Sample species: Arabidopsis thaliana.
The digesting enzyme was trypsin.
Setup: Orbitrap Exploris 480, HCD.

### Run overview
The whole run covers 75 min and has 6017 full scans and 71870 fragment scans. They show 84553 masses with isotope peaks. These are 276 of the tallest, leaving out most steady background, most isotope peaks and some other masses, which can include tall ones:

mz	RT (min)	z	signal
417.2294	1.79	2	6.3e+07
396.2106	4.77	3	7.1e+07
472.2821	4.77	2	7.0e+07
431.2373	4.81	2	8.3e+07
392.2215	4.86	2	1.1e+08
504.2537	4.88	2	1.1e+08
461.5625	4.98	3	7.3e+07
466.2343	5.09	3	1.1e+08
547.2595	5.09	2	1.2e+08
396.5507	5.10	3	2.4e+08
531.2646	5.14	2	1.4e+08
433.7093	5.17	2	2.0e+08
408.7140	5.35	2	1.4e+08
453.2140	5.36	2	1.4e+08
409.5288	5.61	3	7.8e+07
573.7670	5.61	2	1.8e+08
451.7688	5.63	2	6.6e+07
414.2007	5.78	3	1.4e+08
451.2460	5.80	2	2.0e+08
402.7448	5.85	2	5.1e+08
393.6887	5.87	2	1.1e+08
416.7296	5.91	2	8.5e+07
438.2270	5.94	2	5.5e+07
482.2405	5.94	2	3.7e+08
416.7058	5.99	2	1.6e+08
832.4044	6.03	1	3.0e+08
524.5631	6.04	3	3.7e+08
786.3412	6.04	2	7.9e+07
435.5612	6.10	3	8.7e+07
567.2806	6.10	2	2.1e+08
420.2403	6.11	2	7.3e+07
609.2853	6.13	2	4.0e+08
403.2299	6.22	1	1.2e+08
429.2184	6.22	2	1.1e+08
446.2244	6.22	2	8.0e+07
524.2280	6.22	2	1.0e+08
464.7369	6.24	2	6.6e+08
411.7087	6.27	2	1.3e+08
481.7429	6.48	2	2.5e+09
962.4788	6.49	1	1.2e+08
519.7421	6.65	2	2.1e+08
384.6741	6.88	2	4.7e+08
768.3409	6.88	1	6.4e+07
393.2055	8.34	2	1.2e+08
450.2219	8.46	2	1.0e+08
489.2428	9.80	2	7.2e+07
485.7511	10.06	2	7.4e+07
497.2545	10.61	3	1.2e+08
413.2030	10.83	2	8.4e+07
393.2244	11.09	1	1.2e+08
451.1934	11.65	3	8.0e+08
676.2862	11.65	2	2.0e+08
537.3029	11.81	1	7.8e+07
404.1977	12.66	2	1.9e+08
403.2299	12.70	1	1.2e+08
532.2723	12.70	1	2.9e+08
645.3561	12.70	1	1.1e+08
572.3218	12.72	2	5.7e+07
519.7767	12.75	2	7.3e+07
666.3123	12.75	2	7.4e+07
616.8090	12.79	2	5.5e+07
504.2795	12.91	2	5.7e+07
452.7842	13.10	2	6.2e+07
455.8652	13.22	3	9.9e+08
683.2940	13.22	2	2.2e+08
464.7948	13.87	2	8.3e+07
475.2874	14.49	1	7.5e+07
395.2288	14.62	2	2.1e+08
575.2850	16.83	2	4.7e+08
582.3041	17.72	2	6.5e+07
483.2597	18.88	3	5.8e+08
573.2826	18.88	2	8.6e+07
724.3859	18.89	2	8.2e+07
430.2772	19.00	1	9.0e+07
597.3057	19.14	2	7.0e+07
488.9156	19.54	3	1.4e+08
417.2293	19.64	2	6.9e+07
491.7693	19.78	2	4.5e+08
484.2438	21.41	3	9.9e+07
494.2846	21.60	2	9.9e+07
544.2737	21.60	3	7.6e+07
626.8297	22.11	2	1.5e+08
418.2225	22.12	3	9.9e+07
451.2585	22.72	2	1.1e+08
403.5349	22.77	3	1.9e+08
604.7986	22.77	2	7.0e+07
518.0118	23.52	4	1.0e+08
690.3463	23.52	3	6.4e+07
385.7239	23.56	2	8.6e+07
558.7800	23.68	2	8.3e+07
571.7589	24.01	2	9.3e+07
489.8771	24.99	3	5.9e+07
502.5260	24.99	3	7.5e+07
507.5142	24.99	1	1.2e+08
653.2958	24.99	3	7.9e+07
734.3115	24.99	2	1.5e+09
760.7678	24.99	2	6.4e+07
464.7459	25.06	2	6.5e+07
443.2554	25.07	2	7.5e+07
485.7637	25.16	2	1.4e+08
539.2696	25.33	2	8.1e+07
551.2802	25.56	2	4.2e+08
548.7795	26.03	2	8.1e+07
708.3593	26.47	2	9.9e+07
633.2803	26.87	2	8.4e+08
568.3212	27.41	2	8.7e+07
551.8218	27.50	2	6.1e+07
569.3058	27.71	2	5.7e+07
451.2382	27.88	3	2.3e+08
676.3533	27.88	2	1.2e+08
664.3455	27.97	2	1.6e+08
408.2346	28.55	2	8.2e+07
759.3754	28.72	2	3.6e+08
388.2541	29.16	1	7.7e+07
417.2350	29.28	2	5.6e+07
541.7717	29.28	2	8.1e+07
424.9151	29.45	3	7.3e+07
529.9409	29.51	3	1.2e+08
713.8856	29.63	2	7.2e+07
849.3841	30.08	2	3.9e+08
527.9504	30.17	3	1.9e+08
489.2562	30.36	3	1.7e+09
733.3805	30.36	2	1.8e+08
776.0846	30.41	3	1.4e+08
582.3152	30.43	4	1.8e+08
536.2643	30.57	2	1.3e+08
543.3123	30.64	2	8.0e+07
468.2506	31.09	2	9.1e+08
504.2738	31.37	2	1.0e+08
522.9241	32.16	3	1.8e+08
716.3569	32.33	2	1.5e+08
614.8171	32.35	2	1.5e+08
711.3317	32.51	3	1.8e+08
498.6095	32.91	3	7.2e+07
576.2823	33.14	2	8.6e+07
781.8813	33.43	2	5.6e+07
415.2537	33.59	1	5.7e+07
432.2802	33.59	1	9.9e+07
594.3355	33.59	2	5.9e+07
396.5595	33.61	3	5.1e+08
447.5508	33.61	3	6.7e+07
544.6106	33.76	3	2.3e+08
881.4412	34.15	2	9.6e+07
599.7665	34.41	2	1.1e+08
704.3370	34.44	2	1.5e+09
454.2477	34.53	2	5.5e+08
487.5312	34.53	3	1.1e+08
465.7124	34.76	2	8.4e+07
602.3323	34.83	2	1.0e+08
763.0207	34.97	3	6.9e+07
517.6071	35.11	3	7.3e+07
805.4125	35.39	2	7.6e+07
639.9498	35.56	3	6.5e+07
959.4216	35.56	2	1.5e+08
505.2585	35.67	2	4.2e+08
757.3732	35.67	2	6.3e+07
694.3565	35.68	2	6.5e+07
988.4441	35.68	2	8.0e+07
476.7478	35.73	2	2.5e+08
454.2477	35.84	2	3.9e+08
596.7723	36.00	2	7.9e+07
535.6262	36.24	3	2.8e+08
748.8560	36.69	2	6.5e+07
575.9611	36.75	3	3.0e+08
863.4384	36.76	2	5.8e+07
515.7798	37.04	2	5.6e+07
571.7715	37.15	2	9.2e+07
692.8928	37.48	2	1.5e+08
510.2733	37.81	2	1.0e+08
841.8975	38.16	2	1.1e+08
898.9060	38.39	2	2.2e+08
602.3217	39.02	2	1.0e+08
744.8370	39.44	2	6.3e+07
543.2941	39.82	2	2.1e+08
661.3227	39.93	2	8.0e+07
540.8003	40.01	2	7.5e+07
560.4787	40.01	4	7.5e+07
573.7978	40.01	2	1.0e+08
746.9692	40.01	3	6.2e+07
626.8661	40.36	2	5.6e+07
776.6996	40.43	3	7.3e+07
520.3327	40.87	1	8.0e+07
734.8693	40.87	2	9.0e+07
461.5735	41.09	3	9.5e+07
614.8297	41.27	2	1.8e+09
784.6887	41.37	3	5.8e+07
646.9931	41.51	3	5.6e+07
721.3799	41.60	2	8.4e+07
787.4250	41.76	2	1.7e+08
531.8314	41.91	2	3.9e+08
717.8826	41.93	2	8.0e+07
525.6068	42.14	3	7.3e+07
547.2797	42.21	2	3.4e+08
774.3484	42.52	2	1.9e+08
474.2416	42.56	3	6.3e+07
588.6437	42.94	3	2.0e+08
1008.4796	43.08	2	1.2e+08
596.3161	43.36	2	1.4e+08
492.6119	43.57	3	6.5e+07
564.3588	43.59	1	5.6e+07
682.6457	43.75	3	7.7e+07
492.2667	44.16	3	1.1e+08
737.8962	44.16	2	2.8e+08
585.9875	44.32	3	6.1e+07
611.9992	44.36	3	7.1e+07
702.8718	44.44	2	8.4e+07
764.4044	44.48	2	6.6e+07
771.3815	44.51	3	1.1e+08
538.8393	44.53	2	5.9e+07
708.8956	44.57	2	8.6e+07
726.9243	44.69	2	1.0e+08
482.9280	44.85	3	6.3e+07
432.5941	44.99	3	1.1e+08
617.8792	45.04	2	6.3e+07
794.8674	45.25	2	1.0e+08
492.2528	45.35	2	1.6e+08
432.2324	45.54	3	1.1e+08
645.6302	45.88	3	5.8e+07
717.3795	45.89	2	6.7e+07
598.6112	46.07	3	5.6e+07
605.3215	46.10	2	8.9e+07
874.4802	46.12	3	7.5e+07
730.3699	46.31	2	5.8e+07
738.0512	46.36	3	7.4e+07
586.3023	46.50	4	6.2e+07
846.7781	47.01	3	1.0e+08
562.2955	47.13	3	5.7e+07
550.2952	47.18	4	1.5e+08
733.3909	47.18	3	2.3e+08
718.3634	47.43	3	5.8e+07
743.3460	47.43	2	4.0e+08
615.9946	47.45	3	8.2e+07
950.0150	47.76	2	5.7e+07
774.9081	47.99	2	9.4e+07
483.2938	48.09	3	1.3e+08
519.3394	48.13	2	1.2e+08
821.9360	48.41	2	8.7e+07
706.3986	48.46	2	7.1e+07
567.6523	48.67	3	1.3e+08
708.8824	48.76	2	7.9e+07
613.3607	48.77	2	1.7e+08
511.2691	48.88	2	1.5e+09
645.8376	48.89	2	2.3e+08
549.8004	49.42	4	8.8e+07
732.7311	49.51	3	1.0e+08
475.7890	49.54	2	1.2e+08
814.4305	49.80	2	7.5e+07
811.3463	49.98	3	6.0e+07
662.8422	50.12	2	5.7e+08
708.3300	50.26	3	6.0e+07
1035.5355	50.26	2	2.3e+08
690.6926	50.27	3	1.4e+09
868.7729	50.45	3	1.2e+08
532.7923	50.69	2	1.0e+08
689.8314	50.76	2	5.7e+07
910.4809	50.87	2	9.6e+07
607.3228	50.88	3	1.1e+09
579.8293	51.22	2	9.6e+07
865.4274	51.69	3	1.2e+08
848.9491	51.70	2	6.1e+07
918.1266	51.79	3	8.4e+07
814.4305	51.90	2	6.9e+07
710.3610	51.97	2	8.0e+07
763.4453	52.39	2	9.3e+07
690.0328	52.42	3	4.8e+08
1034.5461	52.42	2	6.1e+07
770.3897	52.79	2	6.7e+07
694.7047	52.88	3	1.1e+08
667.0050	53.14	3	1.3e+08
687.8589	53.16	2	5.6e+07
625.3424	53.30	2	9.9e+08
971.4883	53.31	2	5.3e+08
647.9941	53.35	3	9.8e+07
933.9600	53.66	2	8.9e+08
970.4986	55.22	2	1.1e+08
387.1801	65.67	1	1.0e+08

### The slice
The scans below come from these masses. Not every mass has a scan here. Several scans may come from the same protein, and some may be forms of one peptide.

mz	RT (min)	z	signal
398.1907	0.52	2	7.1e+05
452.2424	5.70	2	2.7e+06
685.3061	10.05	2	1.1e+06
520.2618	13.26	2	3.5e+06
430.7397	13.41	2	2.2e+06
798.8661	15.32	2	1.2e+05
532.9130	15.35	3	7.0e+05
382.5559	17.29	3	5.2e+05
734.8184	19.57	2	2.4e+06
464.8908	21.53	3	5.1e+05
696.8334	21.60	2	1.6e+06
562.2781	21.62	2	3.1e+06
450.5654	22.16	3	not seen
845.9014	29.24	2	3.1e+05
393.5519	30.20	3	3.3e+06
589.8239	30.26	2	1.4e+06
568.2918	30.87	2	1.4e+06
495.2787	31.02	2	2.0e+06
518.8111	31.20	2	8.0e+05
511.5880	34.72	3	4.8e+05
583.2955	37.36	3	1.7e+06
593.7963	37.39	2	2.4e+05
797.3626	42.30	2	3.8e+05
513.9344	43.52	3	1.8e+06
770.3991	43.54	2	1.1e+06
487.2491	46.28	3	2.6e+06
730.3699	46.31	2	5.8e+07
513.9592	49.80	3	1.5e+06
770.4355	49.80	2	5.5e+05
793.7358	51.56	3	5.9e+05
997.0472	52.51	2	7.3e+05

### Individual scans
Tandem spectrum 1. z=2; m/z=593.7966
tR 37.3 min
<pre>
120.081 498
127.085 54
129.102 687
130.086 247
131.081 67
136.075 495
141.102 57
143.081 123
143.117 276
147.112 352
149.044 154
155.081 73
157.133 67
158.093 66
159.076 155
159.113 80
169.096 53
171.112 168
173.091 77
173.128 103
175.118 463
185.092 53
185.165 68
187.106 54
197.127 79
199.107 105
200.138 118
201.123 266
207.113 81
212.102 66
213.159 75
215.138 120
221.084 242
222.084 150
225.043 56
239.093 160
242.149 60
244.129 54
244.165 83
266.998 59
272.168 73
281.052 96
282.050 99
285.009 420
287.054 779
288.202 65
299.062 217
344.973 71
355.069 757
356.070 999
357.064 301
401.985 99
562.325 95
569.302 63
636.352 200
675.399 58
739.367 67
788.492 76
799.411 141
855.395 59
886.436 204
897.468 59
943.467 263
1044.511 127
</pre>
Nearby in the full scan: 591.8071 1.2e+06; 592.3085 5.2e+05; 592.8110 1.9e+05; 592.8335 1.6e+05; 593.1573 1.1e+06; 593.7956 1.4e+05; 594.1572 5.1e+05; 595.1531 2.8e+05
Leading candidate: AATGSYSNLFR
Probability correct: 99%
Protein: Serine/threonine protein phosphatase 2A 55 kDa regulatory subunit B alpha isoform (PP2AB1, Q38821)
Ion assignments:
  120.081 Imm-F
  136.075 Imm-Y
  175.118 y_1
  943.467 y_8
  886.436 y_7
  636.352 y_5
  799.411 y_6
  1044.511 y_9
  143.081 b_2
  158.093 y_1-NH3
  244.129 b_3

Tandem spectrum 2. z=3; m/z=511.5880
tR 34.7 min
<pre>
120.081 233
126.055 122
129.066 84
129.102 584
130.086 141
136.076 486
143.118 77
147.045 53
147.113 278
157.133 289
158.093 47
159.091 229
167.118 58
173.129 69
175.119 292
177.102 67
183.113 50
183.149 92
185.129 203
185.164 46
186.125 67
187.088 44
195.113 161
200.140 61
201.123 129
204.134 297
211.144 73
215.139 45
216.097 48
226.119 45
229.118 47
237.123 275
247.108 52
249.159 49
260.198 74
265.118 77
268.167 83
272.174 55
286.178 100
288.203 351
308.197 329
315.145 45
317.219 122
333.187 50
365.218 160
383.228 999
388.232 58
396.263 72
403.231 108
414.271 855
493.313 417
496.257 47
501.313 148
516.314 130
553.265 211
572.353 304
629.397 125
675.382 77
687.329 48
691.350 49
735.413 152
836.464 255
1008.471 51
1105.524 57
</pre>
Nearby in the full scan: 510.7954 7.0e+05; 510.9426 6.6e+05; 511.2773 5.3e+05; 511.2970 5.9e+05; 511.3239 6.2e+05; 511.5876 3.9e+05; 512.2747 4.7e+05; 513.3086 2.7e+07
Leading candidate: AGWLPDNDKTYPR
Probability correct: 75%
Protein: Arginine--tRNA ligase, chloroplastic/mitochondrial (EMB1027, O23247), if the peptide is right
Ion assignments:
  136.076 Imm-Y
  175.119 y_1
  159.091 Imm-W
  553.265 y_9 2+
  129.066 b_2
  1105.524 y_9
  272.174 y_2
  1008.471 y_8
  158.093 y_1-NH3
  315.145 b_3

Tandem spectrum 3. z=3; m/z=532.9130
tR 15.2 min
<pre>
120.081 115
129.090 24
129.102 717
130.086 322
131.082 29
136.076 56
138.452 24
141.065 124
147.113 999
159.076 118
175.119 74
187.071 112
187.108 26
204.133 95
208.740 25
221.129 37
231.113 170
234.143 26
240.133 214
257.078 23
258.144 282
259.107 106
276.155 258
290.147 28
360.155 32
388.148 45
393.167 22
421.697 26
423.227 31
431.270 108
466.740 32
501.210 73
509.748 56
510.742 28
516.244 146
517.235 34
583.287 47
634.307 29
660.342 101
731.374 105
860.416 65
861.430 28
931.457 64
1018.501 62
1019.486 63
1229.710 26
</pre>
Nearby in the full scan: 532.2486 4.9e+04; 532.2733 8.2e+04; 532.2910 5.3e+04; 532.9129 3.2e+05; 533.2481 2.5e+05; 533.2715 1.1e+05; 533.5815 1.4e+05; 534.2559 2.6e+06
Leading candidate: ADGSTFSAEAGGDQRK
Probability correct: 99%
Protein: Peptidyl-prolyl cis-trans isomerase CYP37, chloroplastic (CYP37, P82869)
Ion assignments:
  147.113 y_1
  129.102 y_1-H2O
  130.086 y_1-NH3
  159.076 a_2
  120.081 Imm-F
  187.071 b_2
  431.270 y_3
  731.374 y_7
  660.342 y_6
  860.416 y_8
  931.457 y_9
  1018.501 y_10
  509.748 y_10 2+
  583.287 y_11 2+

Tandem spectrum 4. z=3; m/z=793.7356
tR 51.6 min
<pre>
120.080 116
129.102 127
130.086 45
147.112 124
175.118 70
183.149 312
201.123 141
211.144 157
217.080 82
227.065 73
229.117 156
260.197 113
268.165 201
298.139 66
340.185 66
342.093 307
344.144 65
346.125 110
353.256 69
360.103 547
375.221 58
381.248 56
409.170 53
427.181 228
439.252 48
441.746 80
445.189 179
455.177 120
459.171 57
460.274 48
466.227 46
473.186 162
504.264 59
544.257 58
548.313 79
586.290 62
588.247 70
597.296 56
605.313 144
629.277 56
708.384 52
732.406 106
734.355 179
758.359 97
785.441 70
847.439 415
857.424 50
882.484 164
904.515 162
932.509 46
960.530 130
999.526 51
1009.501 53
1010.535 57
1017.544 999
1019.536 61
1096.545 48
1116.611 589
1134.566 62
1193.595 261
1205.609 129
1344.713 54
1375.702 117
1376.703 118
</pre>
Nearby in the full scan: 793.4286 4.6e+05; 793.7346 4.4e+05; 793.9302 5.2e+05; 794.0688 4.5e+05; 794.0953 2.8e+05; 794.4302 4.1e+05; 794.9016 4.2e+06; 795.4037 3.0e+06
Leading candidate: VESVSVPLEVM[+15.9949]PSGQFEPLYR
Probability correct: 90%
Protein: Peptidyl-prolyl cis-trans isomerase CYP37, chloroplastic (CYP37, P82869)
Ion assignments:
  1193.595 y_10
  229.117 b_2
  201.123 a_2
  1376.703 y_12-CH4SO isotope
  1375.702 y_12-CH4SO
  120.080 Imm-F
  548.313 y_4
  175.118 y_1
  298.139 b_3-H2O
  597.296 y_10 2+
  1009.501 y_8
  1096.545 y_9

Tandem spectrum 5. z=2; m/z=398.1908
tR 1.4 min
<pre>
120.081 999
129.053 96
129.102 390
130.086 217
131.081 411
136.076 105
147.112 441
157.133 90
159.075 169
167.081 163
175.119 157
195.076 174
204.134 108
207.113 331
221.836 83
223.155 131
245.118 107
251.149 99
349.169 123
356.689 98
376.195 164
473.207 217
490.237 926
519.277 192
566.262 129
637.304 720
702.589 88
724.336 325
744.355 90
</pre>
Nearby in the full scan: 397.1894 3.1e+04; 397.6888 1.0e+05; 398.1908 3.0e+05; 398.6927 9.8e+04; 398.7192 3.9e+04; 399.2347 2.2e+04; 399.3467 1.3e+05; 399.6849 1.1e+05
Leading candidate: ASFNNSR
Probability correct: 99%
Protein: Photosystem II protein D1 (psbA, P83755)
Ion assignments:
  120.081 Imm-F
  490.237 y_4
  637.304 y_5
  131.081 a_2
  724.336 y_6
  473.207 y_4-NH3
  159.075 b_2
  376.195 y_3
  175.119 y_1

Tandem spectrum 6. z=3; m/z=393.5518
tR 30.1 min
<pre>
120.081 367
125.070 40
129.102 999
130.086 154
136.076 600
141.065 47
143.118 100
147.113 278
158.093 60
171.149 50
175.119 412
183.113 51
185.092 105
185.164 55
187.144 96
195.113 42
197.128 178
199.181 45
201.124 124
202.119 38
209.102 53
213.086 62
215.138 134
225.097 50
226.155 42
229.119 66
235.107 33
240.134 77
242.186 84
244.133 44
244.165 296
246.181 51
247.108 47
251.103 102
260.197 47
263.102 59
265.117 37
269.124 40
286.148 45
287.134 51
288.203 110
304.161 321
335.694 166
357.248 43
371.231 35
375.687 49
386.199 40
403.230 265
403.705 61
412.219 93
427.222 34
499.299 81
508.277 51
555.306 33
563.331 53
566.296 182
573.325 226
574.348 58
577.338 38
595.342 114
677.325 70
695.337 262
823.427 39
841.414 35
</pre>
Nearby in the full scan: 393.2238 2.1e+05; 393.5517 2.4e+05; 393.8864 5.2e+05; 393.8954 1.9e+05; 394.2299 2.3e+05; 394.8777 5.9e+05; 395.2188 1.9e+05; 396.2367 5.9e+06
Leading candidate: ELLKEYVER
Probability correct: 99%
Protein: Protein THYLAKOID FORMATION 1, chloroplastic (THF1, Q9SKT0)
Ion assignments:
  136.076 Imm-Y
  175.119 y_1
  304.161 y_2
  403.230 y_3
  695.337 y_5
  566.296 y_4
  215.138 a_2
  595.342 b_5-H2O
  412.219 y_6 2+
  677.325 y_5-H2O
  403.705 y_6-NH3 2+
  158.093 y_1-NH3
  287.134 y_2-NH3
  286.148 y_2-H2O
  386.199 y_3-NH3
  823.427 y_6
  202.119 y_3 2+
  371.231 internal-LKE

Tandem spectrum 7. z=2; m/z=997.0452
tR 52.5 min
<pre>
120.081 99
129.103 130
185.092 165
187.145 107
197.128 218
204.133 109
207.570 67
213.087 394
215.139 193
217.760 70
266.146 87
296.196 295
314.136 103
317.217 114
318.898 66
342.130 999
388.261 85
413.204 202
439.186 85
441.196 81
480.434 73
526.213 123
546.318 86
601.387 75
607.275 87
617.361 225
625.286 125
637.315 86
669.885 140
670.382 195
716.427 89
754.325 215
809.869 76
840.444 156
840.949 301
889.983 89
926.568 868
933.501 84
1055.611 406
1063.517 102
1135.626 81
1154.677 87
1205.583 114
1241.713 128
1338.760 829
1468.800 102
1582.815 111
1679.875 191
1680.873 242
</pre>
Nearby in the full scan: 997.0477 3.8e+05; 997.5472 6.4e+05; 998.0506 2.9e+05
Leading candidate: LTVPDEPSVEPLVAASALGK
Probability correct: 99%
Protein: Arginine--tRNA ligase, chloroplastic/mitochondrial (EMB1027, O23247)
Ion assignments:
  342.130 internal-PDE
  926.568 y_10
  1338.760 y_14
  1055.611 y_11
  213.087 internal-PD
  840.949 y_17 2+ isotope
  296.196 b_3-H2O
  1680.873 y_17 isotope
  617.361 y_7
  197.128 b_2-H2O
  413.204 internal-TVPD
  670.382 y_14 2+ isotope
  215.139 b_2
  1679.875 y_17
  185.092 internal-PS
  840.444 y_17 2+
  669.885 y_14 2+
  129.103 y_1-H2O
  1241.713 y_13
  625.286 internal-PDEPSV
  526.213 internal-PDEPS
  317.217 y_3
  1582.815 y_16
  204.133 y_2
  187.145 a_2
  314.136 internal-EPS
  889.983 y_18 2+
  716.427 y_8
  1154.677 y_12
  546.318 y_6
  637.315 b_6-H2O
  388.261 y_4
  441.196 internal-VPDE

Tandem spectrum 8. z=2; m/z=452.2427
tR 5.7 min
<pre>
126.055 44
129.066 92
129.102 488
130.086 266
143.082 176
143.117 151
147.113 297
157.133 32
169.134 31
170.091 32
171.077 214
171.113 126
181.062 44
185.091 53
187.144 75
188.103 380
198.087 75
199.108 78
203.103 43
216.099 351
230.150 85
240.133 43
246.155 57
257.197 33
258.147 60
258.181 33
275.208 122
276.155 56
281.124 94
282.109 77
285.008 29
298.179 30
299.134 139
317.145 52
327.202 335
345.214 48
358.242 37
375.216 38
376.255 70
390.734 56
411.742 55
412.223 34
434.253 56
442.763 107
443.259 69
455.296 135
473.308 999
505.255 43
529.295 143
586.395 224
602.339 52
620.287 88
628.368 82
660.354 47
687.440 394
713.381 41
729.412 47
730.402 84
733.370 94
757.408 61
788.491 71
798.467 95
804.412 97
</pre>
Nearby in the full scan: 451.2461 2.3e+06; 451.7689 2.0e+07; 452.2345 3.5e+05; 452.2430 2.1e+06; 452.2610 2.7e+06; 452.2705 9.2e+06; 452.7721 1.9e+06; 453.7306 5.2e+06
Leading candidate: VAIDDKDK
Probability correct: 80%
Close rivals: VAIDDDKK (20%)
Protein: Peptidyl-prolyl cis-trans isomerase CYP37, chloroplastic (CYP37, P82869), if the peptide is right
Ion assignments, assuming the first:
  129.102 y_1-H2O
  147.113 y_1
  130.086 y_1-NH3
  143.117 a_2
  171.113 b_2
  804.412 y_7
  733.370 y_6
  620.287 y_5
  505.255 y_4

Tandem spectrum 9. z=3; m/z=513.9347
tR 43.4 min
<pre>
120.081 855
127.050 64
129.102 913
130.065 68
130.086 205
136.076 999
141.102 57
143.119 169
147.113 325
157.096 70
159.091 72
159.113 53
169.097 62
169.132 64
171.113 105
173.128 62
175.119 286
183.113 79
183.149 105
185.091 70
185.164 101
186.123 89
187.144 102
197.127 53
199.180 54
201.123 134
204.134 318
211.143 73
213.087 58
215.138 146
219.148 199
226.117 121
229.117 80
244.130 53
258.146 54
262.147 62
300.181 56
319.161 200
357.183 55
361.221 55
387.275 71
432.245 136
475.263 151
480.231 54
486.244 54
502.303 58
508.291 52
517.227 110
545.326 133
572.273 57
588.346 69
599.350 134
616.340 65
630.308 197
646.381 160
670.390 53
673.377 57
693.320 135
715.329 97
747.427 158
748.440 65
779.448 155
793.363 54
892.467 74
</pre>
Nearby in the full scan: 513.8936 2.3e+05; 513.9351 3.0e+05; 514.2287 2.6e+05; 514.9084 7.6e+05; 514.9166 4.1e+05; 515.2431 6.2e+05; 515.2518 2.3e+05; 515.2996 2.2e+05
Leading candidate: DKGSELYTTLIDGK
Probability correct: 99%
Protein: Peptidyl-prolyl cis-trans isomerase CYP37, chloroplastic (CYP37, P82869)
Ion assignments:
  136.076 Imm-Y
  129.102 y_1-H2O
  147.113 y_1
  204.134 y_2
  130.086 y_1-NH3
  319.161 y_3
  630.308 b_6
  646.381 y_6
  747.427 y_7
  432.245 y_4
  545.326 y_5
  226.117 b_2-H2O
  517.227 b_5
  186.123 y_2-H2O
  892.467 y_8-H2O
  793.363 b_7
  244.130 b_2

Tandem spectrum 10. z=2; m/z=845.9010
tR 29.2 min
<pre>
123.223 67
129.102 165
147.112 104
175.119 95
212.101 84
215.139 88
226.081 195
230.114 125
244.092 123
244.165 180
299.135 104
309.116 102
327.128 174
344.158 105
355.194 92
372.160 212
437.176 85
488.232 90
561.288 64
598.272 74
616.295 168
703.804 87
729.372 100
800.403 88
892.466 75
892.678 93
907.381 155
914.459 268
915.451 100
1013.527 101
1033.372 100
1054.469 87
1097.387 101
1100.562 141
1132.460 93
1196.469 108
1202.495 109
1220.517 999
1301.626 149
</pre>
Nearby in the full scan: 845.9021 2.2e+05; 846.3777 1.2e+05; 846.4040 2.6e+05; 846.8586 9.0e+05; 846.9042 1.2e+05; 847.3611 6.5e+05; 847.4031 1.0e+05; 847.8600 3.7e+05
Leading candidate: ELM[+15.9949]SNSVNAIQDEPK
Probability correct: 99%
Protein: Probable protein phosphatase 2C 55 (At4g16580, Q9SUK9)
Ion assignments:
  914.459 y_8
  372.160 b_3-H2O
  244.165 y_2
  616.295 y_5
  129.102 y_1-H2O
  1301.626 y_12
  1100.562 y_10
  147.112 y_1
  1013.527 y_9
  729.372 y_6
  355.194 y_3-H2O
  488.232 y_4
  800.403 y_7
  215.139 a_2
  598.272 y_5-H2O

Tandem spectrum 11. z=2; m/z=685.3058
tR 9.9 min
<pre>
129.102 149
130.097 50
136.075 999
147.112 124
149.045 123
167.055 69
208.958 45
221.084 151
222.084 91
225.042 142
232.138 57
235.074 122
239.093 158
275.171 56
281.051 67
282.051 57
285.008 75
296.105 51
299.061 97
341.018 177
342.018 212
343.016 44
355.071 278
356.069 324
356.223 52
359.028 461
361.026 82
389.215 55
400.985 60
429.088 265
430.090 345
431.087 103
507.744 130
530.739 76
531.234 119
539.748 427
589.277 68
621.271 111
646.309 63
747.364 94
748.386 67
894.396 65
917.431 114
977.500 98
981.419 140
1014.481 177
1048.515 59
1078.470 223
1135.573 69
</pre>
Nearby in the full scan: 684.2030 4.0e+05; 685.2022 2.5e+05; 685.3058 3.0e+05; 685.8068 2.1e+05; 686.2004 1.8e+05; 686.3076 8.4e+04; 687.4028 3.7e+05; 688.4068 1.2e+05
Leading candidate: GAYPSM[+15.9949]TQENQK
Probability correct: 99%
Protein: Transportin-1 (TRN1, Q8H0U4)
Ion assignments:
  136.075 Imm-Y
  539.748 y_9 2+
  1078.470 y_9
  1014.481 y_9-CH4SO
  129.102 y_1-H2O
  981.419 y_8
  507.744 y_9-CH4SO 2+
  147.112 y_1
  531.234 y_9-NH3 2+
  917.431 y_8-CH4SO
  621.271 y_10 2+
  747.364 y_6
  530.739 y_9-H2O 2+
  589.277 y_10-CH4SO 2+
  894.396 y_7
  646.309 y_5
  275.171 y_2
  389.215 y_3

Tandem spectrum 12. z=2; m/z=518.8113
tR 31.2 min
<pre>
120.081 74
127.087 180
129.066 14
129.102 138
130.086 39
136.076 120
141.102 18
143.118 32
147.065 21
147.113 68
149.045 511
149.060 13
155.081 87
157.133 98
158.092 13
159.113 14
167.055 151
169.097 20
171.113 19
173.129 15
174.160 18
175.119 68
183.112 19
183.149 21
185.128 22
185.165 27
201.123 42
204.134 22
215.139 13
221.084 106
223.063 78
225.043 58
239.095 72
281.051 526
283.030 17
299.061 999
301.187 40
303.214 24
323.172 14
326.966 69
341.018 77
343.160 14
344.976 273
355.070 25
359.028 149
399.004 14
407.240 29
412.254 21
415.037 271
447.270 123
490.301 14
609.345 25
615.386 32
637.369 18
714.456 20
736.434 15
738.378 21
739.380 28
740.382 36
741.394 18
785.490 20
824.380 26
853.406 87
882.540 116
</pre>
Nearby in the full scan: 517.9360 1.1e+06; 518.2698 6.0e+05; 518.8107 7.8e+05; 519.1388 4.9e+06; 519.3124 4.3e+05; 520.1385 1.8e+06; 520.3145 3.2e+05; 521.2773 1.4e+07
Leading candidate: GPPAVGQALVK
Probability correct: 90%
Protein: Arginine--tRNA ligase, chloroplastic/mitochondrial (EMB1027, O23247)
Ion assignments:
  127.087 a_2
  129.102 y_1-H2O
  882.540 y_9
  155.081 b_2
  147.113 y_1
  130.086 y_1-NH3
  615.386 y_6
  714.456 y_7
  785.490 y_8
  323.172 b_4
  490.301 y_10 2+

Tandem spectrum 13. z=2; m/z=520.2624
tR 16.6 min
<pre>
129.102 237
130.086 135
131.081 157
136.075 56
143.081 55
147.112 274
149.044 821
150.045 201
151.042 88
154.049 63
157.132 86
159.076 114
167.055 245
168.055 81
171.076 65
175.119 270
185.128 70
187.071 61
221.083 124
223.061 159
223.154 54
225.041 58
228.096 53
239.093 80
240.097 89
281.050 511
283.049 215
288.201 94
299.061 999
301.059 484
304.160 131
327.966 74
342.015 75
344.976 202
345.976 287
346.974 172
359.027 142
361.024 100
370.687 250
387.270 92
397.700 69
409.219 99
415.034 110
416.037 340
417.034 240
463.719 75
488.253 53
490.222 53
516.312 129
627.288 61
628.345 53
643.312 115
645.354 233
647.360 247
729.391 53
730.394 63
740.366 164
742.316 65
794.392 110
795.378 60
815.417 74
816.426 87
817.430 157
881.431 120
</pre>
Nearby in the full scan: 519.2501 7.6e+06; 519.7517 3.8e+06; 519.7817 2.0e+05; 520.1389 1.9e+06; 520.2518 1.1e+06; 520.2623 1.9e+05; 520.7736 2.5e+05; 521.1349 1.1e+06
Leading candidate: LALDHADER
Probability correct: 90%
Protein: Arginine--tRNA ligase, chloroplastic/mitochondrial (EMB1027, O23247)
Ion assignments:
  175.119 y_1
  304.160 y_2
  157.132 a_2
  463.719 y_8 2+
  185.128 b_2
  742.316 y_6
  627.288 y_5
  490.222 y_4

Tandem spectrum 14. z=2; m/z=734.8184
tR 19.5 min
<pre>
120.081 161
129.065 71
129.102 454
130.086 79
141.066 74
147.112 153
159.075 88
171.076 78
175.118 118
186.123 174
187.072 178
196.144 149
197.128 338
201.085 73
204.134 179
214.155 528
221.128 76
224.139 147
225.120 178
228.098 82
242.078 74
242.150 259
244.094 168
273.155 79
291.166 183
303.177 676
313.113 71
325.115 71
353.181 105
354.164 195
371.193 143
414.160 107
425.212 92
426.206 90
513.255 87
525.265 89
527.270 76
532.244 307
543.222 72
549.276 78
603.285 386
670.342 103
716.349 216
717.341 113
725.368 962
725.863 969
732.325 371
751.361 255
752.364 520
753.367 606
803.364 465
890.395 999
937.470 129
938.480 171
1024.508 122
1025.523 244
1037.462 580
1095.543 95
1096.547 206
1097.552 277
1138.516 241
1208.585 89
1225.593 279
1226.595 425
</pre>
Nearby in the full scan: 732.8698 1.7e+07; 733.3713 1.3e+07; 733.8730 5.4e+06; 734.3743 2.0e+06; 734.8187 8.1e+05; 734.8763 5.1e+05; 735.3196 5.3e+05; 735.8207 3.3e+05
Relative to scan 3, this peptide measures about 128.09 Da lighter. Recurring here: scan 3's b_2. Moved by the same mass: scan 3's y_3 to 303.177 (y_2 here), y_6 to 532.244 (y_5 here), y_7 to 603.285 (y_6 here), y_8 to 732.325 (y_7 here), y_9 to 803.364 (y_8 here).
Leading candidate: ADGSTFSAEAGGDQR
Probability correct: 99%
Protein: Peptidyl-prolyl cis-trans isomerase CYP37, chloroplastic (CYP37, P82869)
Ion assignments:
  890.395 y_9
  303.177 y_2
  1037.462 y_10
  803.364 y_8
  603.285 y_6
  732.325 y_7
  532.244 y_5
  1138.516 y_11
  187.072 b_2
  244.094 b_3
  120.081 Imm-F
  175.118 y_1
  414.160 b_5-H2O
  159.075 a_2
  313.113 b_4-H2O

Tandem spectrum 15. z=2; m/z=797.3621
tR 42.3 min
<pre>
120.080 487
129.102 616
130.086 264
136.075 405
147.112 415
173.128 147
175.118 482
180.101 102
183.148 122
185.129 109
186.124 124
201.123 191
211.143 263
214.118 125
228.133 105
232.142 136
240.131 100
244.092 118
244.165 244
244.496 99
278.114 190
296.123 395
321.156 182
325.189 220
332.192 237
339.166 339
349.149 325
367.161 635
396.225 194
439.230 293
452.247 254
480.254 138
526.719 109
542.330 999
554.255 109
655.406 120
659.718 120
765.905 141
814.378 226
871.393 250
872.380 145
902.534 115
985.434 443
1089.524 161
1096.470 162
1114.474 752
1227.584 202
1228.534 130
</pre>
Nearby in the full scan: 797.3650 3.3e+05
Leading candidate: [-17.0265]-QPSAIENGPYDYTR
Probability correct: 99%
Protein: Cystathionine beta-lyase, chloroplastic (At3g57050, P53780)
Ion assignments:
  1114.474 y_9
  367.161 b_4
  175.118 y_1
  985.434 y_8
  136.075 Imm-Y
  296.123 b_3
  339.166 a_4
  349.149 b_4-H2O
  439.230 y_3
  871.393 y_7
  814.378 y_6
  278.114 b_3-H2O
  1096.470 y_9-H2O
  244.092 internal-EN
  554.255 y_4
  185.129 internal-AI

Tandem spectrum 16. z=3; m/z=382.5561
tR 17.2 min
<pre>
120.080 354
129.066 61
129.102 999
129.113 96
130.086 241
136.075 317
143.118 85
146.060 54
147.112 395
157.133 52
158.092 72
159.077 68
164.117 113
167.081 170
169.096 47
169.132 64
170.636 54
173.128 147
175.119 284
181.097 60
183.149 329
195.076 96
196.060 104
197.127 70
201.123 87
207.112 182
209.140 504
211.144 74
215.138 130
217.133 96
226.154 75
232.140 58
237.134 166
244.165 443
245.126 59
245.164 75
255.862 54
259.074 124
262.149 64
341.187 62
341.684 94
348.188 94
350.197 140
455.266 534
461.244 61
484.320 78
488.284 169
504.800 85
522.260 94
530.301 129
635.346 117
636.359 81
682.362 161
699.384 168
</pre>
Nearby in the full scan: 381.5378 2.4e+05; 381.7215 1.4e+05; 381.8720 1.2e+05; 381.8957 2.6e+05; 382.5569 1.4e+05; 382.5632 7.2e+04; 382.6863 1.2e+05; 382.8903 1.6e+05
Leading candidate: HVPIPSRPSR
Probability correct: 99%
Protein: Serine/threonine protein phosphatase 2A 55 kDa regulatory subunit B alpha isoform (PP2AB1, Q38821)
Ion assignments:
  455.266 y_8 2+
  209.140 a_2
  175.119 y_1
  699.384 y_6
  237.134 b_2
  682.362 y_6-NH3
  350.197 y_6 2+
  129.113 Imm-R
  341.684 y_6-NH3 2+
  504.800 y_9 2+
  158.092 y_1-NH3
  262.149 y_2
  341.187 y_3-H2O
  245.126 y_2-NH3

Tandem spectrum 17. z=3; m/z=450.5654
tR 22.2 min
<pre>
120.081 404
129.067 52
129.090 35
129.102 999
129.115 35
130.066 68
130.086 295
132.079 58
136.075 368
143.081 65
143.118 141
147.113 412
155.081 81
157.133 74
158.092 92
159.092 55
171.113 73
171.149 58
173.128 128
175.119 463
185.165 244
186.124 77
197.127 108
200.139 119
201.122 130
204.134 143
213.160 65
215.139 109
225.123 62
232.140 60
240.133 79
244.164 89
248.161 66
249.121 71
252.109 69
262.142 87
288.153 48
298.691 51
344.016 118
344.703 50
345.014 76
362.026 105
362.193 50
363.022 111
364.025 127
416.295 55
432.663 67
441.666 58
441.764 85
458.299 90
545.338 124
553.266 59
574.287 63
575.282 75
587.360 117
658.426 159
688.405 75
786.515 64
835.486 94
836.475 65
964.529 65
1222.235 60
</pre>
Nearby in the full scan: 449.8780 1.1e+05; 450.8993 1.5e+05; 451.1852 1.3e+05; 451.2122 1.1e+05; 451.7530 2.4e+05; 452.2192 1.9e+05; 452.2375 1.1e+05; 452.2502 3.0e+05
Leading candidate: AANEEFTGNLKR
Probability correct: 99%
Protein: Arginine--tRNA ligase, chloroplastic/mitochondrial (EMB1027, O23247)
Ion assignments:
  175.119 y_1
  120.081 Imm-F
  200.139 y_3-NH3 2+
  587.360 y_5
  835.486 y_7
  158.092 y_1-NH3
  688.405 y_6
  143.081 b_2
  964.529 y_8
  416.295 y_3
  344.703 y_6 2+
  129.115 Imm-R

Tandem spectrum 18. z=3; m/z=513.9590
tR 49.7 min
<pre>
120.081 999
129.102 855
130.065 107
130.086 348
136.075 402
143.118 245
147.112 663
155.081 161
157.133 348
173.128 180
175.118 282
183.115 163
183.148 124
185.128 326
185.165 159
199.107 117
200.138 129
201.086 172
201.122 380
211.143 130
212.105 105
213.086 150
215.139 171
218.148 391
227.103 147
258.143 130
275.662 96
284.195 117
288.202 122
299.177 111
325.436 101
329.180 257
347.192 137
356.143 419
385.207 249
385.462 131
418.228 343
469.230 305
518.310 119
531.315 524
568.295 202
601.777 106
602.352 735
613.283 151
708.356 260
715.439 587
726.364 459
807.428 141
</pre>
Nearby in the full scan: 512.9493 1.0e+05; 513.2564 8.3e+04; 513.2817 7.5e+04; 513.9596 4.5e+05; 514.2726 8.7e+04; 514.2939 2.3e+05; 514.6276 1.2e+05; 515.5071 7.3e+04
Leading candidate: EKPEELVLALAEAK
Probability correct: 99%
Protein: Maf-like protein (MJB21.15, F4K330)
Ion assignments:
  129.102 y_1-H2O
  602.352 y_6
  147.112 y_1
  715.439 y_7
  531.315 y_5
  726.364 b_6
  356.143 internal-PEE
  218.148 y_2
  201.122 y_2-NH3
  130.086 y_1-NH3
  157.133 internal-LA-CO
  418.228 y_4
  185.128 internal-LA
  469.230 internal-PEEL
  708.356 b_6-H2O
  329.180 y_3-H2O
  385.207 internal-ALAE
  568.295 internal-PEELV
  201.086 internal-AE
  613.283 b_5
  227.103 internal-PE
  807.428 b_7-H2O
  347.192 y_3
  258.143 b_2
  200.138 y_2-H2O
  199.107 internal-PE-CO
  284.195 internal-VLA

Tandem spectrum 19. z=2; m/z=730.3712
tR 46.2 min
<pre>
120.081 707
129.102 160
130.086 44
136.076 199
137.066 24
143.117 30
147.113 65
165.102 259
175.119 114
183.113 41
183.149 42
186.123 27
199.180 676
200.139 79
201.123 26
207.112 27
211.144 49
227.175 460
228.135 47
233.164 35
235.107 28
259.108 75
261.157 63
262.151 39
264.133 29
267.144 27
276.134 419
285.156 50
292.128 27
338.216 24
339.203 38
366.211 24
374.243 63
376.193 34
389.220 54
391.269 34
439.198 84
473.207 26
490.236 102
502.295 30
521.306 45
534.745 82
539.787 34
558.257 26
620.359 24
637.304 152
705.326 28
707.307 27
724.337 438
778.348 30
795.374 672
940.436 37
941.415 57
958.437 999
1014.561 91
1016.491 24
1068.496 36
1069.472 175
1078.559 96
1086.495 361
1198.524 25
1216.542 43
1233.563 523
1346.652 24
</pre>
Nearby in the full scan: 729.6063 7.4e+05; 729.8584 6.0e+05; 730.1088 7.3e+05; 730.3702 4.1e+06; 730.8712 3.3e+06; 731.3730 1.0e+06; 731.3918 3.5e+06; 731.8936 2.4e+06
Compared with scan 5, the neutral mass is about 664.36 Da heavier. The peaks in common include scan 5's y_1, y_3, y_4, y_5 and y_6.
Leading candidate: LIFQYASFNNSR
Probability correct: 99%
Protein: Photosystem II protein D1 (psbA, P83755)
Ion assignments:
  958.437 y_8
  120.081 Imm-F
  199.180 a_2
  795.374 y_7
  1233.563 y_10
  227.175 b_2
  724.337 y_6
  276.134 internal-FQ
  1086.495 y_9
  136.076 Imm-Y
  1069.472 y_9-NH3
  637.304 y_5
  175.119 y_1
  490.236 y_4
  439.198 internal-FQY
  534.745 y_9-H2O 2+
  374.243 b_3
  261.157 internal-IF
  941.415 y_8-NH3
  389.220 internal-IFQ
  1216.542 y_10-NH3
  262.151 y_2
  233.164 internal-IF-CO
  376.193 y_3
  778.348 y_7-NH3
  264.133 internal-QY-CO
  235.107 internal-YA
  707.307 y_6-NH3
  292.128 internal-QY
  207.112 internal-YA-CO
  473.207 y_4-NH3
  1346.652 y_11

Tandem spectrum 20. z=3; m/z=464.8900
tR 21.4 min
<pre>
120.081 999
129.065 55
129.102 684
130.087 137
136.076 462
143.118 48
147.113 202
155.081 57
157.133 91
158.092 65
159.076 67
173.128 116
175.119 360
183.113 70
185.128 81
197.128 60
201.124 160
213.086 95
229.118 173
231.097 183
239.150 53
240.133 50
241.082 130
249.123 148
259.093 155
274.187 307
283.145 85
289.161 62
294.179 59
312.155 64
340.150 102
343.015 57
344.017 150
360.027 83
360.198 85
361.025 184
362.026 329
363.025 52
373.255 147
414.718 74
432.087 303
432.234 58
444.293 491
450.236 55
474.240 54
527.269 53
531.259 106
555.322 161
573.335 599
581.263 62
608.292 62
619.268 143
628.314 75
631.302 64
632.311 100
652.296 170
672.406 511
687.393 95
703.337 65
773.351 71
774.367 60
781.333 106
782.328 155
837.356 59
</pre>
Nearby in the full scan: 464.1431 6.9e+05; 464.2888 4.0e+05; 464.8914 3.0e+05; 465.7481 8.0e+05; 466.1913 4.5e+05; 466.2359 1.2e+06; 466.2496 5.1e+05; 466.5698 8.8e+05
Leading candidate: IDAQKM[+15.9949]EEWAR
Probability correct: 90%
Protein: Protein THYLAKOID FORMATION 1, chloroplastic (THF1, Q9SKT0)
Ion assignments:
  175.119 y_1
  229.118 b_2
  201.124 a_2
  703.337 b_6
  158.092 y_1-NH3
  837.356 y_6
  432.234 y_3

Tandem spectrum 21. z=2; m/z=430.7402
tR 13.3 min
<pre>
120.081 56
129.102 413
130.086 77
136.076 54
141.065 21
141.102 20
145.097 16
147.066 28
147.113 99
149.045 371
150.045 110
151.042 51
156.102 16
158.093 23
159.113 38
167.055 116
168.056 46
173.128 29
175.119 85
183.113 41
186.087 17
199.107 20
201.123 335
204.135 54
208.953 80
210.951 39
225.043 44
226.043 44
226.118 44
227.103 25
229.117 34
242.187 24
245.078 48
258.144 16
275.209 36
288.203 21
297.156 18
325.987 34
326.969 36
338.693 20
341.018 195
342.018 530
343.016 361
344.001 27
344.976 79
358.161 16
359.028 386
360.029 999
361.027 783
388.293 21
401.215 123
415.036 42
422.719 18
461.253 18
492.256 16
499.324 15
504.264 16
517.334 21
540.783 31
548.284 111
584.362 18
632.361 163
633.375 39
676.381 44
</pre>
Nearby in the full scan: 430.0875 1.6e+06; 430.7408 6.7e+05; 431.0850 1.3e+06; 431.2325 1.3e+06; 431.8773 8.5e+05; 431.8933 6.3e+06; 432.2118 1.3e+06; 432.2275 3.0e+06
Leading candidate: DIDELKK
Probability correct: 85%
Protein: Arginine--tRNA ligase, chloroplastic/mitochondrial (EMB1027, O23247) (or a close relative)
Ion assignments:
  129.102 y_1-H2O
  201.123 a_2
  632.361 y_5
  147.113 y_1
  130.086 y_1-NH3
  275.209 y_2
  229.117 b_2
  388.293 y_3
  517.334 y_4
  499.324 y_4-H2O

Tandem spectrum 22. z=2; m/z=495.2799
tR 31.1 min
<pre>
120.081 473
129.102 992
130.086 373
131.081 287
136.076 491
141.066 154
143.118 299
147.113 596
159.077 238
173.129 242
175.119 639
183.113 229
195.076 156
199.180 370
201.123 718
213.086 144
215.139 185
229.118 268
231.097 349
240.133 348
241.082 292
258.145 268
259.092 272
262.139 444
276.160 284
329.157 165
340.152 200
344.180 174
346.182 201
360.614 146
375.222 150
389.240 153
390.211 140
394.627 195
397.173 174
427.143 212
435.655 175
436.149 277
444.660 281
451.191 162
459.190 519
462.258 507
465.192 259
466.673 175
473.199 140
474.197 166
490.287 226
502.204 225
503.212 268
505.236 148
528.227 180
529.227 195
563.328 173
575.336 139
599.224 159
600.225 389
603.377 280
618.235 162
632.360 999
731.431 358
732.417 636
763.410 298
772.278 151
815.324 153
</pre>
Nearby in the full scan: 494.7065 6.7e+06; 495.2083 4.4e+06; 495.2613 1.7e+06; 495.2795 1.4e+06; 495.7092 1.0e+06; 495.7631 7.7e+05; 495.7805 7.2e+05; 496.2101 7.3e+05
Leading candidate: GTVEITIEK
Probability correct: 99%
Protein: Peptidyl-prolyl cis-trans isomerase CYP37, chloroplastic (CYP37, P82869)
Ion assignments:
  129.102 y_1-H2O
  732.417 y_6
  147.113 y_1
  130.086 y_1-NH3
  240.133 b_3-H2O
  131.081 a_2
  276.160 y_2
  603.377 y_5
  258.145 b_3
  159.077 b_2
  490.287 y_4
  344.180 internal-EIT
  141.066 b_2-H2O
  389.240 y_3
Likely co-fragmented peptide: EEVGLSLDK/2 at m/z 495.26, with b_2 259.092, y_2 262.139, y_3 375.222, y_4 462.258, y_6 632.360, y_7 731.431

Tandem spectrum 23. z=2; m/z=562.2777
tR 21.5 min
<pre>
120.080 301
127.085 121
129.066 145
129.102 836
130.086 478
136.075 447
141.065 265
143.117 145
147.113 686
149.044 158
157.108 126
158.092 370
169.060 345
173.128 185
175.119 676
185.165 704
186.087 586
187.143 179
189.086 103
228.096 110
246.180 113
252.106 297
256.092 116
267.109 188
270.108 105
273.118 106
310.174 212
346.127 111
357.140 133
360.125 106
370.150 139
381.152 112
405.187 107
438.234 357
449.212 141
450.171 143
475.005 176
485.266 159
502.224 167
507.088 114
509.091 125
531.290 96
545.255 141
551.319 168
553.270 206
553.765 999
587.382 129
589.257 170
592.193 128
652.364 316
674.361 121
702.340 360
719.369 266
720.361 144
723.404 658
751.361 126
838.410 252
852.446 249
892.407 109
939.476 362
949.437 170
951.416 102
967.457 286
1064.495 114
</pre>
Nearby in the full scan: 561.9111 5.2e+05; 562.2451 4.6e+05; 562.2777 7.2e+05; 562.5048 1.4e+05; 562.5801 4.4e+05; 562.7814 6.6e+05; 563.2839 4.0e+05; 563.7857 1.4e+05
Leading candidate: RESESLW[+3.9949]GR
Probability correct: 90%
Protein: Photosystem II protein D1 (psbA, P83755)
Ion assignments:
  553.765 prec-NH3 2+
  175.119 y_1
  158.092 y_1-NH3
  702.340 b_6
  967.457 y_8
  838.410 y_7
  553.270 prec-H2O 2+
  949.437 b_8
  589.257 b_5
  502.224 b_4
  157.108 y_1-H2O
  346.127 internal-ESE
  892.407 b_7
  405.187 y_3-NH3

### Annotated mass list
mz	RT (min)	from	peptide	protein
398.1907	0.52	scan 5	ASFNNSR	psbA
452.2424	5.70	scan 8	VAIDDKDK (uncertain)	CYP37, if the peptide is right
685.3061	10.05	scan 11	GAYPSM[+15.9949]TQENQK	TRN1
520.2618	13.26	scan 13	LALDHADER	EMB1027
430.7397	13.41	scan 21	DIDELKK	EMB1027 (or a close relative)
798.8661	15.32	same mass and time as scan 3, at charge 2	ADGSTFSAEAGGDQRK	CYP37
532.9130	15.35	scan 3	ADGSTFSAEAGGDQRK	CYP37
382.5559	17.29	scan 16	HVPIPSRPSR	PP2AB1
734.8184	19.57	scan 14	ADGSTFSAEAGGDQR	CYP37
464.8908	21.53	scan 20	IDAQKM[+15.9949]EEWAR	THF1
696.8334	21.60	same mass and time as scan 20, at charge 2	IDAQKM[+15.9949]EEWAR	THF1
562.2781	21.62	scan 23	RESESLW[+3.9949]GR	psbA
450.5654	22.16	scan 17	AANEEFTGNLKR	EMB1027
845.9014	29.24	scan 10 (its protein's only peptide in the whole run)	ELM[+15.9949]SNSVNAIQDEPK	At4g16580 (rests on one peptide)
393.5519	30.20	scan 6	ELLKEYVER	THF1
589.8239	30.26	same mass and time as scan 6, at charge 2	ELLKEYVER	THF1
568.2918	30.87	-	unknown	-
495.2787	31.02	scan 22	GTVEITIEK	CYP37
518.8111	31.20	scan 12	GPPAVGQALVK	EMB1027
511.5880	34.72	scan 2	AGWLPDNDKTYPR (uncertain)	EMB1027, if the peptide is right
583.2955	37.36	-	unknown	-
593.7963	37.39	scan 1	AATGSYSNLFR	PP2AB1
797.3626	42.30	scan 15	[-17.0265]-QPSAIENGPYDYTR	At3g57050
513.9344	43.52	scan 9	DKGSELYTTLIDGK	CYP37
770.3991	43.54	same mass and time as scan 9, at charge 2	DKGSELYTTLIDGK	CYP37
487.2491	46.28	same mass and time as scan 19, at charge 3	LIFQYASFNNSR	psbA
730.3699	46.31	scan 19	LIFQYASFNNSR	psbA
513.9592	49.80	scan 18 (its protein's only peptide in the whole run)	EKPEELVLALAEAK	MJB21.15 (rests on one peptide)
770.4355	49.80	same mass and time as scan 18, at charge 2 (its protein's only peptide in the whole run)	EKPEELVLALAEAK	MJB21.15 (rests on one peptide)
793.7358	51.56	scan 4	VESVSVPLEVM[+15.9949]PSGQFEPLYR	CYP37
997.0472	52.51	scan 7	LTVPDEPSVEPLVAASALGK	EMB1027

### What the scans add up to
- Scans 1 and 16: 2 peptides of Serine/threonine protein phosphatase 2A 55 kDa regulatory subunit B alpha isoform (PP2AB1, Q38821). These scans cover residues 414-424 and 448-457 of its 513 residues.
- Scans 3, 4, 9, 14 and 22: 5 peptides of Peptidyl-prolyl cis-trans isomerase CYP37, chloroplastic (CYP37, P82869). These scans cover residues 194-207, 265-289 and 339-359 of its 466 residues. Scan 8 may belong here too.
- Scans 5, 19 and 23: 3 peptides of Photosystem II protein D1 (psbA, P83755). These scans cover residues 8-16 and 258-269 of its 353 residues.
- Scans 6 and 20: 2 peptides of Protein THYLAKOID FORMATION 1, chloroplastic (THF1, Q9SKT0). These scans cover residues 153-163 and 255-263 of its 300 residues.
- Scans 7, 12, 13, 17 and 21: 5 peptides of Arginine--tRNA ligase, chloroplastic/mitochondrial (EMB1027, O23247). These scans cover residues 54-65, 77-96, 121-131, 544-550 and 554-562 of its 642 residues. 1 of the peptides could also come from a close relative. Scan 2 may belong here too.